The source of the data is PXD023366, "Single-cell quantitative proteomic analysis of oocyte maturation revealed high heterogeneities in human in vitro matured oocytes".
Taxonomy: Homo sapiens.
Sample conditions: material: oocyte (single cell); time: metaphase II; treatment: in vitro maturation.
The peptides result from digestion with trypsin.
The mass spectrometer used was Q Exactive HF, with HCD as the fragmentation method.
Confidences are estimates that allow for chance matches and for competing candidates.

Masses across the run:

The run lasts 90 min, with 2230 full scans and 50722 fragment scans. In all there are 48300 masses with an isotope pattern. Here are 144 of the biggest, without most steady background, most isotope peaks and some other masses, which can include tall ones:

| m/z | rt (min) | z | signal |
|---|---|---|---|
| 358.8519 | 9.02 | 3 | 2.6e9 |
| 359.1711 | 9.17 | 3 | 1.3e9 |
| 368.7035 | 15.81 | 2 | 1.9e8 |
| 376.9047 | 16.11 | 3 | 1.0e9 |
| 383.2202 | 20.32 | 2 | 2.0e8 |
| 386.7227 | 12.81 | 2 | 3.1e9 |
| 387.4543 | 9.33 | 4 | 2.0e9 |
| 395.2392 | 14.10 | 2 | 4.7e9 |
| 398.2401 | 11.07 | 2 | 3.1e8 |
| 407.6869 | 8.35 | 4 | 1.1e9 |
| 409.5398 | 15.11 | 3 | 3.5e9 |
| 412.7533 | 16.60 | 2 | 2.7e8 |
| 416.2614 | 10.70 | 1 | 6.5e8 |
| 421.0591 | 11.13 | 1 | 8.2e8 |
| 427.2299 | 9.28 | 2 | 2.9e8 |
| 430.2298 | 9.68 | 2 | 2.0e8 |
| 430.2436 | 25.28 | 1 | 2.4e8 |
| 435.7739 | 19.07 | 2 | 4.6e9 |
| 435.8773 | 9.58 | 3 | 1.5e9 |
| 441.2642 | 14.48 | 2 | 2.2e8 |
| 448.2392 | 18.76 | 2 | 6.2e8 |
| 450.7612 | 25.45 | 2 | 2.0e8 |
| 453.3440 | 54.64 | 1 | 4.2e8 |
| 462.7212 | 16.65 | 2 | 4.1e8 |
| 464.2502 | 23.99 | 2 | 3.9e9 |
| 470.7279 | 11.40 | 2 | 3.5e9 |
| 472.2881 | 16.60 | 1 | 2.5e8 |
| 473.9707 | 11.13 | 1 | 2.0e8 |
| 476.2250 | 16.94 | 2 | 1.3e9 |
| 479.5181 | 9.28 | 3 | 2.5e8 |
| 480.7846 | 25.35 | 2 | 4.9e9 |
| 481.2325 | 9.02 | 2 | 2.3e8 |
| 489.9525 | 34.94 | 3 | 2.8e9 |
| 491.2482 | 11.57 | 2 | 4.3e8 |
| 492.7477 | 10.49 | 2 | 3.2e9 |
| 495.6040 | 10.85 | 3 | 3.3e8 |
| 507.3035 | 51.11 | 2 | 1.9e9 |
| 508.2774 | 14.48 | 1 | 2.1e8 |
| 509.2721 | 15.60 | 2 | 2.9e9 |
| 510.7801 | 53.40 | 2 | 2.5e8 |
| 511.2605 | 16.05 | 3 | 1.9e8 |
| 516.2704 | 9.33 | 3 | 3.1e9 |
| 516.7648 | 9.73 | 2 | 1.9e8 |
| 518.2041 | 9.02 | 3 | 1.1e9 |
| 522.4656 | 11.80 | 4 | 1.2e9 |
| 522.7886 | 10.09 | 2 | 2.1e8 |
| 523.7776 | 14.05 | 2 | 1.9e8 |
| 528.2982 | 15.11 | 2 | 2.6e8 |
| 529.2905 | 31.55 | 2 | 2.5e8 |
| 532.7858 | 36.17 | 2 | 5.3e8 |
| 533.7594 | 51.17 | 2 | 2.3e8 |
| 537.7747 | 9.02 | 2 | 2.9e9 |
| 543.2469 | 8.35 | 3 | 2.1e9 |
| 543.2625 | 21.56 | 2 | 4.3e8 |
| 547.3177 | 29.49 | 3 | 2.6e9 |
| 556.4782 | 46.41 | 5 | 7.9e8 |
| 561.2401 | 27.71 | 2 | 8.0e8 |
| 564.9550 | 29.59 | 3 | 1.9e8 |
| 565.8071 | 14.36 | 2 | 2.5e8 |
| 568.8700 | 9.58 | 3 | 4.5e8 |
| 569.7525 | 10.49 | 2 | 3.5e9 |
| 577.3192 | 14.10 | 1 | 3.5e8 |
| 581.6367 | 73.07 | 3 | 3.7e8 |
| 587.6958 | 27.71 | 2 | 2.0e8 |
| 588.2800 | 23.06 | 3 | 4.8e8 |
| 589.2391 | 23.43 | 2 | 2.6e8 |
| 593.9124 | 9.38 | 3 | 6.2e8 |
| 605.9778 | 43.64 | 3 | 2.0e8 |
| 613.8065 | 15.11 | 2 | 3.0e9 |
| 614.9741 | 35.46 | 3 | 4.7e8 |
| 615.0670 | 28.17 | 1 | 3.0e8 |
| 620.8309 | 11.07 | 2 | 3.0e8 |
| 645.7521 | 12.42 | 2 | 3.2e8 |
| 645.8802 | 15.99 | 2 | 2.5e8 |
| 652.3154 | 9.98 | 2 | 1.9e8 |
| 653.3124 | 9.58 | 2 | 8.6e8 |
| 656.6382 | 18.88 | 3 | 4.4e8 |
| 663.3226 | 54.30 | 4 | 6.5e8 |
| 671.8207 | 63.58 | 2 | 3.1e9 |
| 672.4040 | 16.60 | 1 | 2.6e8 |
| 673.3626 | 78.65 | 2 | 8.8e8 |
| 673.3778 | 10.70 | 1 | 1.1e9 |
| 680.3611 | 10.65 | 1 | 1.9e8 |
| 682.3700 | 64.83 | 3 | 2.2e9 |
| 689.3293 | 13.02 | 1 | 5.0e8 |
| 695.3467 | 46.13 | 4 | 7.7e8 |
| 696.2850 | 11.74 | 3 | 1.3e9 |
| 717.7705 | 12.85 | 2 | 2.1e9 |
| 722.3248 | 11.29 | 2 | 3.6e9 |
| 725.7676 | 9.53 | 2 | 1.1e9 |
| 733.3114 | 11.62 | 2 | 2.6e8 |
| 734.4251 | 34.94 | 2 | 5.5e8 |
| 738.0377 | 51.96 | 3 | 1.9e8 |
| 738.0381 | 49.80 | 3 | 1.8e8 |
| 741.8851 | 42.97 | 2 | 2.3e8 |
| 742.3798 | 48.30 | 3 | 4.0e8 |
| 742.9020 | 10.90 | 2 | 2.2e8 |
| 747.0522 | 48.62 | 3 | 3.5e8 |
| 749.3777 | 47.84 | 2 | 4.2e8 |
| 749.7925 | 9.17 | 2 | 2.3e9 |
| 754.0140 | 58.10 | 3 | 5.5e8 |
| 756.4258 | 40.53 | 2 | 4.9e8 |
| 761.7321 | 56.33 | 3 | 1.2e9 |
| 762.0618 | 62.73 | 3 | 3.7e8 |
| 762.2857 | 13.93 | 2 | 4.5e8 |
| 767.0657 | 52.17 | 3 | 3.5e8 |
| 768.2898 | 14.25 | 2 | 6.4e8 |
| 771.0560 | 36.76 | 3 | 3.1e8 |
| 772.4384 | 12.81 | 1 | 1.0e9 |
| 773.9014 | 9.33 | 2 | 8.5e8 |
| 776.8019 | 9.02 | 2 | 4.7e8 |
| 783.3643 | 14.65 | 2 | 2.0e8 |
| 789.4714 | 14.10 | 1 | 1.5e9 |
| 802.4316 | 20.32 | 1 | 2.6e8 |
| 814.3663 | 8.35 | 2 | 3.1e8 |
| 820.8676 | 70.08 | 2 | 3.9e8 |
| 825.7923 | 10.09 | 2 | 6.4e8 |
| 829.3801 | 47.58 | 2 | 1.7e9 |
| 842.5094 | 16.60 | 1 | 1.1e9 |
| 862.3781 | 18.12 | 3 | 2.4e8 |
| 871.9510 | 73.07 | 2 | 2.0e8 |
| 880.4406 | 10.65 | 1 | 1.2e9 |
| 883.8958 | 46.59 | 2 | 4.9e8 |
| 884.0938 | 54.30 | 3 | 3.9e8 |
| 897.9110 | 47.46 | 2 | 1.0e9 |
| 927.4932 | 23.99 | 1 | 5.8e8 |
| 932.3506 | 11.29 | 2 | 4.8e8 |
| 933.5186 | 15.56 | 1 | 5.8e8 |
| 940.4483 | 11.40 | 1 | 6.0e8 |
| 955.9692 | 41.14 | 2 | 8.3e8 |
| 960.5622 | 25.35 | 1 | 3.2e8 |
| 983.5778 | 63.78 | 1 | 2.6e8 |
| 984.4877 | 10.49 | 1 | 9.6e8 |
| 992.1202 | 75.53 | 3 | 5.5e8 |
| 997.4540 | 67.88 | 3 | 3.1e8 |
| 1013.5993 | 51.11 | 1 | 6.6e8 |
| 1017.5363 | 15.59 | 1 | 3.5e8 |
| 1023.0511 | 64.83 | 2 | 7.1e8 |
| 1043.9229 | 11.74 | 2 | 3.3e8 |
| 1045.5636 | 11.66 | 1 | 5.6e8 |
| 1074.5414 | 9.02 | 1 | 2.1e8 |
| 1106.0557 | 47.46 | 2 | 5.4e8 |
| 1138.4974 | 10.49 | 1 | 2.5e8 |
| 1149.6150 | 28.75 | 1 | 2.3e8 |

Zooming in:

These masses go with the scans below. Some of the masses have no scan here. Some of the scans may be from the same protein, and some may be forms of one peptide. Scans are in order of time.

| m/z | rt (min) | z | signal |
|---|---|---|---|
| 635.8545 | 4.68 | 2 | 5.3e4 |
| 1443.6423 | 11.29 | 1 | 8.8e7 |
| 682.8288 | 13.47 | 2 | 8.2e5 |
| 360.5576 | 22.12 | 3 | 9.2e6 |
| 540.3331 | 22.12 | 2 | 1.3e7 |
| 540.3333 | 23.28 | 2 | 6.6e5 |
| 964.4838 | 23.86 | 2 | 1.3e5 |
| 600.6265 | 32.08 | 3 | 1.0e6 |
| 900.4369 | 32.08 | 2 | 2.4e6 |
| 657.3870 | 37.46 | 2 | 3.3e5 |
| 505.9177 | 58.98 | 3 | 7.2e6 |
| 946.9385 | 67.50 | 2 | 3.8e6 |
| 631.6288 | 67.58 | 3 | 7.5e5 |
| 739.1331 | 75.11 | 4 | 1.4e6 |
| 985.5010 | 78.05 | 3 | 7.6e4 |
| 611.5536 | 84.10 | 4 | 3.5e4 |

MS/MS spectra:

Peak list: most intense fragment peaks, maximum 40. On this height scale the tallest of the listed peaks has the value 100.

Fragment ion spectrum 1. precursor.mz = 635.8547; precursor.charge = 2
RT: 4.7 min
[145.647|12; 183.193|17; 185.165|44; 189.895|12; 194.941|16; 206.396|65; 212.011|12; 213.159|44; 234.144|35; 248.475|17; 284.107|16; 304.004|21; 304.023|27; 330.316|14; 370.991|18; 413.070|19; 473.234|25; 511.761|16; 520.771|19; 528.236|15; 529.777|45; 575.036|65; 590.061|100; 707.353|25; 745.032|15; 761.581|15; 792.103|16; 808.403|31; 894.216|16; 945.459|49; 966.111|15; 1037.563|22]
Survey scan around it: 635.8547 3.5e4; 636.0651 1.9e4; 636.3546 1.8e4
Best match: LVLHTSKEESK
Estimated probability: 99%
Protein: Inactive protein-arginine deiminase type-6 (PADI6, Q6TGC4)
Assigned peaks:
| m/z | ion |
|---|---|
| 945.459 | y8 |
| 529.777 | y9++ |
| 185.165 | a2 |
| 213.159 | b2 |
| 234.144 | y2 |
| 808.403 | y7 |
| 473.234 | y8++ |
| 707.353 | y6 |
| 1037.563 | b9 |
| 520.771 | y9-H2O++ |

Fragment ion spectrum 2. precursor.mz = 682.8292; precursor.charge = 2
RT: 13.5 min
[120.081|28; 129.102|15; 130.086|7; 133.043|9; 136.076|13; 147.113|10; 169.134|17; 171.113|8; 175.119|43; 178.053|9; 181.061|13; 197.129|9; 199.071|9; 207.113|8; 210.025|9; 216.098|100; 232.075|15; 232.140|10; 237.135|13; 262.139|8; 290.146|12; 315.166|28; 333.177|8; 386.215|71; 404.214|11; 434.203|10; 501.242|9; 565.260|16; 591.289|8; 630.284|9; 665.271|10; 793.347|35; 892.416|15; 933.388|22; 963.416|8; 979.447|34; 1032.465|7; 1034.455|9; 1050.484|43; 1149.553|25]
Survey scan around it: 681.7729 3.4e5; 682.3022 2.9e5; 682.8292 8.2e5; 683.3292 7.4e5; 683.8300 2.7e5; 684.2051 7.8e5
Best match: SQVASVYEDPNR
Estimated probability: 99%
Protein: Inactive protein-arginine deiminase type-6 (PADI6, Q6TGC4)
Assigned peaks:
| m/z | ion |
|---|---|
| 216.098 | b2 |
| 386.215 | y3 |
| 1050.484 | y9 |
| 175.119 | y1 |
| 793.347 | y6 |
| 315.166 | b3 |
| 1149.553 | y10 |
| 892.416 | y7 |
| 136.076 | imm(Y) |
| 501.242 | y4 |
| 630.284 | y5 |
| 199.071 | b2-NH3 |
| 171.113 | int(VA) |
| 1032.465 | y9-H2O |

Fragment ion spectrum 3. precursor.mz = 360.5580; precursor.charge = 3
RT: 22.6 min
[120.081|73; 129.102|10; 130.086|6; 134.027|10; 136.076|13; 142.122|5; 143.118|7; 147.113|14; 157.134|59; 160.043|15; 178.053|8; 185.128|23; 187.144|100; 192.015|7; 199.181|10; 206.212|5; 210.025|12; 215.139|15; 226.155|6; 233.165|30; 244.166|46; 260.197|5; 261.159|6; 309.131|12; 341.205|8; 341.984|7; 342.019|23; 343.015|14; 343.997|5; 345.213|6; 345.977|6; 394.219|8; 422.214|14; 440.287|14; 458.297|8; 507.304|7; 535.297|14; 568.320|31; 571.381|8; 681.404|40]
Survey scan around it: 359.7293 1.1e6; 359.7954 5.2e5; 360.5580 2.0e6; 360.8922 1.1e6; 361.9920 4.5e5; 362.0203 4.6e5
Best match: TLALLGNHLK
Estimated probability: 99%
Protein: Inactive protein-arginine deiminase type-6 (PADI6, Q6TGC4)
Assigned peaks:
| m/z | ion |
|---|---|
| 187.144 | a2 |
| 681.404 | y6 |
| 568.320 | y5 |
| 215.139 | b2 |
| 147.113 | y1 |
| 422.214 | int(LGNH) |
| 309.131 | int(GNH) |
| 129.102 | y1-H2O |
| 341.205 | y6++ |
| 130.086 | y1-NH3 |
| 260.197 | y2 |

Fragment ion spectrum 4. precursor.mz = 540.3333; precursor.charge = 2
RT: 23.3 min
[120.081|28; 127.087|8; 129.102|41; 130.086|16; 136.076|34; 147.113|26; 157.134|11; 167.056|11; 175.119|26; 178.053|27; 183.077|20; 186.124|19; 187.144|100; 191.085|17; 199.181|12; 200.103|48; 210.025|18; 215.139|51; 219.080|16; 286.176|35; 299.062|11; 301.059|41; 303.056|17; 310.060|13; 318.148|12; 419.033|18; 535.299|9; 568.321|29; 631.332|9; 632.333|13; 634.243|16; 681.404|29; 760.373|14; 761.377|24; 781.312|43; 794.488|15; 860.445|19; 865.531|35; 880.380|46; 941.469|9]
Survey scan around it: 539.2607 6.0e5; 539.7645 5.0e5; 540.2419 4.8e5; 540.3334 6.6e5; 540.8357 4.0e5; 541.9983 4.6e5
Same neutral mass as scan 3, in a different charge state. Recurring here: that scan's b2, y1, y5 and y6.
Best match: TLALLGNHLK
Estimated probability: 99%
Protein: Inactive protein-arginine deiminase type-6 (PADI6, Q6TGC4)
Assigned peaks:
| m/z | ion |
|---|---|
| 187.144 | a2 |
| 215.139 | b2 |
| 129.102 | y1-H2O |
| 865.531 | y8 |
| 286.176 | b3 |
| 568.321 | y5 |
| 681.404 | y6 |
| 147.113 | y1 |
| 130.086 | y1-NH3 |
| 794.488 | y7 |

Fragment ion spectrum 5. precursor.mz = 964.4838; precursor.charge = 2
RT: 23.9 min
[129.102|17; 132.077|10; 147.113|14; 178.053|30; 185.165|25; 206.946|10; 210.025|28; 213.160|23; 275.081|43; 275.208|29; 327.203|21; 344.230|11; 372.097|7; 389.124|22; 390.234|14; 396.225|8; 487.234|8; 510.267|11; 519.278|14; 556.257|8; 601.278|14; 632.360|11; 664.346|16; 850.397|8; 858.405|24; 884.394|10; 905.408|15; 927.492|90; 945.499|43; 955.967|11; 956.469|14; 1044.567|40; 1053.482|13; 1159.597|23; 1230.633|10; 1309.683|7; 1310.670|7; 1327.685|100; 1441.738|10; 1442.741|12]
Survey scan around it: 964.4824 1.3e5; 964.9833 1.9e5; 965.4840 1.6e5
Best match: LVNC(+57.02)NPADVGQQLEDKK
Estimated probability: 99%
Protein: Inactive protein-arginine deiminase type-6 (PADI6, Q6TGC4)
Assigned peaks:
| m/z | ion |
|---|---|
| 1327.685 | y12 |
| 927.492 | y8-H2O |
| 275.081 | int(NC(+57.02)) |
| 945.499 | y8 |
| 1044.567 | y9 |
| 275.208 | y2 |
| 185.165 | a2 |
| 858.405 | y15++ |
| 1159.597 | y10 |
| 213.160 | b2 |
| 389.124 | int(NC(+57.02)N) |
| 327.203 | b3 |
| 129.102 | y1-H2O |
| 664.346 | y12++ |
| 956.469 | p-NH3++ iso1 |
| 390.234 | y3 |
| 519.278 | y4 |
| 147.113 | y1 |
| 601.278 | b5 |
| 1442.741 | y13 iso1 |
| 955.967 | p-NH3++ |
| 632.360 | y5 |
| 1441.738 | y13 |
| 884.394 | b8 |
| 1230.633 | y11 |
| 487.234 | b4 |
| 1310.670 | y12-NH3 |
| 1309.683 | y12-H2O |

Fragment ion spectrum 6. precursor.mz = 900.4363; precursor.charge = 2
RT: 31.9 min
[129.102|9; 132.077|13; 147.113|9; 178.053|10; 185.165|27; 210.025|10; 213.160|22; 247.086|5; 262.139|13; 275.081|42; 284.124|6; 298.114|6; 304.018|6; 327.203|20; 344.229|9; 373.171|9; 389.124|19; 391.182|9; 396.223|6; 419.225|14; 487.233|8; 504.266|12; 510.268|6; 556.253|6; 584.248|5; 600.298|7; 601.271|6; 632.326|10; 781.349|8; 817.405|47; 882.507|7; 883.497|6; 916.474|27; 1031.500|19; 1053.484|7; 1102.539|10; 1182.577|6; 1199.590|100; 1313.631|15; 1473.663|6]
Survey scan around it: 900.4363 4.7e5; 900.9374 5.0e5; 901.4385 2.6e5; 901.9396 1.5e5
Relative to scan 5, the neutral mass is about 128.10 Da lighter. The peaks in common include that scan's b2, b3, b4, b5 and y1. Moved by the same mass: that scan's y3 to 262.139 (y2 here), y4 to 391.182 (y3 here), y5 to 504.266 (y4 here), y8 to 817.405 (y7 here), y9 to 916.474 (y8 here).
Best match: LVNC(+57.02)NPADVGQQLEDK
Estimated probability: 99%
Protein: Inactive protein-arginine deiminase type-6 (PADI6, Q6TGC4)
Assigned peaks:
| m/z | ion |
|---|---|
| 1199.590 | y11 |
| 817.405 | y7 |
| 275.081 | int(NC(+57.02)) |
| 185.165 | a2 |
| 916.474 | y8 |
| 213.160 | b2 |
| 327.203 | b3 |
| 389.124 | int(NC(+57.02)N) |
| 1031.500 | y9 |
| 1313.631 | y12 |
| 262.139 | y2 |
| 504.266 | y4 |
| 632.326 | y5 |
| 1102.539 | y10 |
| 391.182 | y3 |
| 147.113 | y1 |
| 373.171 | y3-H2O |
| 129.102 | y1-H2O |
| 487.233 | b4 |
| 600.298 | y11++ |
| 1473.663 | y13 |
| 284.124 | int(PAD) |
| 601.271 | b5 |
| 584.248 | b5-NH3 |
| 247.086 | int(NC(+57.02)-CO) |

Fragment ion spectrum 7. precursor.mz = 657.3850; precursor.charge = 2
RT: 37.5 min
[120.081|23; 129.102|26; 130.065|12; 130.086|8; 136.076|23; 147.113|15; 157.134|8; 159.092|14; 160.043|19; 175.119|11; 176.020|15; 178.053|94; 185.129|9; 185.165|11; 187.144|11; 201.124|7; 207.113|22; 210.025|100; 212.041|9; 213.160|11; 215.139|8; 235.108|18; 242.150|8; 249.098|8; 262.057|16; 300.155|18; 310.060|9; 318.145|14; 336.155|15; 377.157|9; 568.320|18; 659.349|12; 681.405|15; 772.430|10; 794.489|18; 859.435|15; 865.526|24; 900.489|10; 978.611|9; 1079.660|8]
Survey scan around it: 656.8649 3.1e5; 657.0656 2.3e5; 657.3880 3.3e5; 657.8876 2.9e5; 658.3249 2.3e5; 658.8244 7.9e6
Relative to scan 3, this peptide measures about 234.10 Da heavier. The peaks in common include scan 3's y1, y5 and y6.
Best match: AYTLALLGNHLK
Estimated probability: 99%
Protein: Inactive protein-arginine deiminase type-6 (PADI6, Q6TGC4)
Assigned peaks:
| m/z | ion |
|---|---|
| 129.102 | y1-H2O |
| 865.526 | y8 |
| 136.076 | imm(Y) |
| 207.113 | a2 |
| 794.489 | y7 |
| 568.320 | y5 |
| 235.108 | b2 |
| 336.155 | b3 |
| 147.113 | y1 |
| 681.405 | y6 |
| 318.145 | b3-H2O |
| 900.489 | b9-NH3 |
| 978.611 | y9 |
| 1079.660 | y10 |
| 130.086 | y1-NH3 |

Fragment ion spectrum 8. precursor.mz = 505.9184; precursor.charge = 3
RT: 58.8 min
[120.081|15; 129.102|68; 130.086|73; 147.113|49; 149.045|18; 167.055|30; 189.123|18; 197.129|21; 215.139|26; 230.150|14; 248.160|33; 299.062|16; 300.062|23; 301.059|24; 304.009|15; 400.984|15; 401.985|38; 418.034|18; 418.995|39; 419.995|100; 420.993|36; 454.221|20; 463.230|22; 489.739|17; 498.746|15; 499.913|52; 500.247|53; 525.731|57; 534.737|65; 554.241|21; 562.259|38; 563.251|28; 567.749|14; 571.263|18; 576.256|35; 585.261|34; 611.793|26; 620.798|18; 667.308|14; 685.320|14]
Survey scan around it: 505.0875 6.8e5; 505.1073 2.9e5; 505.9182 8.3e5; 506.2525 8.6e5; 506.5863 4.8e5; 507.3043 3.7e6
Best match: not identified

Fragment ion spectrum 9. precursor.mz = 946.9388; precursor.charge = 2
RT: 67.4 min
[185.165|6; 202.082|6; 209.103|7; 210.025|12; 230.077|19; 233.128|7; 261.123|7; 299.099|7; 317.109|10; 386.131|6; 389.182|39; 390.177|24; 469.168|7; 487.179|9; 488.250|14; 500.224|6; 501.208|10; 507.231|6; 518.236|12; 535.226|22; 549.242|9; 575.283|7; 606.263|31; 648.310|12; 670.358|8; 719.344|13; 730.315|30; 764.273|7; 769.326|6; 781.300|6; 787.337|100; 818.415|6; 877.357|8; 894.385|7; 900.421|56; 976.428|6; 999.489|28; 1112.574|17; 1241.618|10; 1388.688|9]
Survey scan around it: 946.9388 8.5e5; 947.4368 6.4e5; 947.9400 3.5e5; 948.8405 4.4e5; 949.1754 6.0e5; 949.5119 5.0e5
Best match: DNSSTFELVLGPDQHAY
Estimated probability: 99%
Protein: Inactive protein-arginine deiminase type-6 (PADI6, Q6TGC4)
Assigned peaks:
| m/z | ion |
|---|---|
| 787.337 | y7 |
| 900.421 | y8 |
| 730.315 | y6 |
| 999.489 | y9 |
| 390.177 | y3 |
| 230.077 | b2 |
| 1112.574 | y10 |
| 518.236 | y4 |
| 501.208 | y4-NH3 |
| 1241.618 | y11 |
| 317.109 | b3 |
| 1388.688 | y12 |
| 549.242 | int(PDQHA) |
| 487.179 | b5-H2O |
| 877.357 | b8-NH3 |
| 764.273 | b7-NH3 |
| 209.103 | int(HA) |
| 894.385 | b8 |
| 299.099 | b3-H2O |
| 202.082 | a2 |
| 976.428 | b9-NH3 |
| 500.224 | y4-H2O |
| 769.326 | y7-H2O |
| 781.300 | b7 |
| 386.131 | b4-H2O |

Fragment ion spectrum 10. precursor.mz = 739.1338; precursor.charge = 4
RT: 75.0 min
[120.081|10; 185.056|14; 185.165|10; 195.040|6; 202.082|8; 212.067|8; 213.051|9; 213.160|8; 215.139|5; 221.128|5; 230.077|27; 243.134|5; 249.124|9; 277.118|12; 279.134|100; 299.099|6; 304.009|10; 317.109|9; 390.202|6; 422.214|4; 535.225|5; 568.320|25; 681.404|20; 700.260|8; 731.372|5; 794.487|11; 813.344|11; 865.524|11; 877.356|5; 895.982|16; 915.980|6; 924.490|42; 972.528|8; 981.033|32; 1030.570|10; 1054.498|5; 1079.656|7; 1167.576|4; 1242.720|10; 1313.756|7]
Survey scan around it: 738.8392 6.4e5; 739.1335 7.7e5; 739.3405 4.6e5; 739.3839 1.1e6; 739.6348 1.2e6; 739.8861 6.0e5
Against scan 7, the neutral mass is about 1639.75 Da heavier. Shared peaks include that scan's y5, y6, y7, y8 and y10.
Best match: DNSSTFELVLGPDQHAYTLALLGNHLK
Estimated probability: 99%
Protein: Inactive protein-arginine deiminase type-6 (PADI6, Q6TGC4)
Assigned peaks:
| m/z | ion |
|---|---|
| 924.490 | y17++ |
| 981.033 | y18++ |
| 230.077 | b2 |
| 568.320 | y5 |
| 681.404 | y6 |
| 895.982 | y16++ |
| 277.118 | int(FE) |
| 865.524 | y8 |
| 794.487 | y7 |
| 120.081 | imm(F) |
| 1242.720 | y11 |
| 185.165 | int(LV-CO) |
| 1030.570 | y19++ |
| 249.124 | int(TF) |
| 213.051 | b2-NH3 |
| 317.109 | b3 |
| 202.082 | a2 |
| 213.160 | int(LV) |
| 212.067 | b2-H2O |
| 972.528 | y18-NH3++ |
| 1313.756 | y12 |
| 1079.656 | y10 |
| 915.980 | y17-NH3++ |
| 390.202 | int(FEL) |
| 299.099 | b3-H2O |
| 215.139 | int(TL) |
| 243.134 | int(EL) |
| 221.128 | int(TF-CO) |
| 877.356 | b8-NH3 |
| 422.214 | int(LGNH) |

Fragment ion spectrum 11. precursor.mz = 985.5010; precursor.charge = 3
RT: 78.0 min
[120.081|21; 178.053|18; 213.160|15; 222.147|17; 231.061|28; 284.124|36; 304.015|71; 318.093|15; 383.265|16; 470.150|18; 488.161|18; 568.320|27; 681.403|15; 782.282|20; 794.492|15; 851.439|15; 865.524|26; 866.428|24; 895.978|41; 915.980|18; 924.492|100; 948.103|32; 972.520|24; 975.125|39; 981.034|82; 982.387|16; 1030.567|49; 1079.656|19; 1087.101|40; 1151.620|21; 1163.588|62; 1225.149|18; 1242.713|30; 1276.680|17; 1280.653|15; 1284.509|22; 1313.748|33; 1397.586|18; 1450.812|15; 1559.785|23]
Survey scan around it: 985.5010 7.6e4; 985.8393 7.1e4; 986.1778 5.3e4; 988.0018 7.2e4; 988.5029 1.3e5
Compared with scan 10, the neutral mass is about 0.98 Da heavier. Shared peaks include scan 10's y8, y10, y11, y12, y16++, y17++, y18++ and y19++. Moved by the same mass: scan 10's b3 to 318.093.
Best match: DN(+0.98)SSTFELVLGPDQHAYTLALLGNHLK
Estimated probability: 98%
Protein: Inactive protein-arginine deiminase type-6 (PADI6, Q6TGC4)
Assigned peaks:
| m/z | ion |
|---|---|
| 924.492 | y17++ |
| 981.034 | y18++ |
| 1030.567 | y19++ |
| 895.978 | y16++ |
| 1087.101 | y20++ |
| 1313.748 | y12 |
| 1242.713 | y11 |
| 231.061 | b2 |
| 568.320 | y5 |
| 865.524 | y8 |
| 972.520 | y18-NH3++ |
| 120.081 | imm(F) |
| 1151.620 | y21++ |
| 782.282 | b7 |
| 1079.656 | y10 |
| 915.980 | y17-NH3++ |
| 488.161 | b5-H2O |
| 383.265 | int(LVLG) |
| 681.403 | y6 |
| 213.160 | int(LV) |
| 794.492 | y7 |
| 1450.812 | y13 |
| 318.093 | b3 |

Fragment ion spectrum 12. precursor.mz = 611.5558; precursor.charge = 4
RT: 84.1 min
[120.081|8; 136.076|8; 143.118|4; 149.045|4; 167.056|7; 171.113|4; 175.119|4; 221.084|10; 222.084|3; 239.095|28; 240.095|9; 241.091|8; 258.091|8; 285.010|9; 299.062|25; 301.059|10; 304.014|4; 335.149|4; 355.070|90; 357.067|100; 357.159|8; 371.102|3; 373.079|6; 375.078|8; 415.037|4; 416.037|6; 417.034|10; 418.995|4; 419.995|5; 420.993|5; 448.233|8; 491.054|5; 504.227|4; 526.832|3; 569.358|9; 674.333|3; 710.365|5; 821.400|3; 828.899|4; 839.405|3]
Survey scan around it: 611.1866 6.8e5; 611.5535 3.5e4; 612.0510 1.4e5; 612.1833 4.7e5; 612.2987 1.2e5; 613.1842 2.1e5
Best match: VAPC(+57.02)VFIPC(+57.02)TQVPLEVYLC(+57.02)R, carrying a sodium ion in place of a proton (+21.982 Da) at an undetermined site
Estimated probability: 40%
Protein: Inactive protein-arginine deiminase type-6 (PADI6, Q6TGC4), if the peptide is right
Assigned peaks:
| m/z | ion |
|---|---|
| 136.076 | imm(Y) |
| 448.233 | y3 |
| 120.081 | imm(F) |
| 710.365 | y5 |
| 828.899 | y13++ |
| 335.149 | y2 |
| 143.118 | a2 |
| 175.119 | y1 |
| 171.113 | b2 |
| 674.333 | b6 |

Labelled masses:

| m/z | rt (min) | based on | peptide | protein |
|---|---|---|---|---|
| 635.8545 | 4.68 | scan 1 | LVLHTSKEESK | PADI6 |
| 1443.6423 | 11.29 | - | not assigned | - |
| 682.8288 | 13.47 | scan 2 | SQVASVYEDPNR | PADI6 |
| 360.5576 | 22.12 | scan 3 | TLALLGNHLK | PADI6 |
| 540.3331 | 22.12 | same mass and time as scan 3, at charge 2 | TLALLGNHLK | PADI6 |
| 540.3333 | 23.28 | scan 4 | TLALLGNHLK | PADI6 |
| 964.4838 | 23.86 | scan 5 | LVNC(+57.02)NPADVGQQLEDKK | PADI6 |
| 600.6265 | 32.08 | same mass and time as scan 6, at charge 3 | LVNC(+57.02)NPADVGQQLEDK | PADI6 |
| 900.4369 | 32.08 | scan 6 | LVNC(+57.02)NPADVGQQLEDK | PADI6 |
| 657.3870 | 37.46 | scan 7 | AYTLALLGNHLK | PADI6 |
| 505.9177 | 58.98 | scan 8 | not assigned | - |
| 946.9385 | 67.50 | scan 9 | DNSSTFELVLGPDQHAY | PADI6 |
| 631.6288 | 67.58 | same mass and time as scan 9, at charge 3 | DNSSTFELVLGPDQHAY | PADI6 |
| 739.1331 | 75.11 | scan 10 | DNSSTFELVLGPDQHAYTLALLGNHLK | PADI6 |
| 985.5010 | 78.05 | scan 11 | DN(+0.98)SSTFELVLGPDQHAYTLALLGNHLK | PADI6 |
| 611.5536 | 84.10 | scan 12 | VAPC(+57.02)VFIPC(+57.02)TQVPLEVYLC(+57.02)R, carrying a sodium ion in place of a proton (+21.982 Da) at an undetermined site (only a guess) | PADI6, if the peptide is right |

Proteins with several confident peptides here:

- Scans 1, 2, 3, 4, 5, 6, 7, 9, 10 and 11: 8 peptides of Inactive protein-arginine deiminase type-6 (PADI6, Q6TGC4). These scans cover residues 160-176, 208-218, 228-254 and 341-352 of its 694 residues. Scan 12 may belong here too.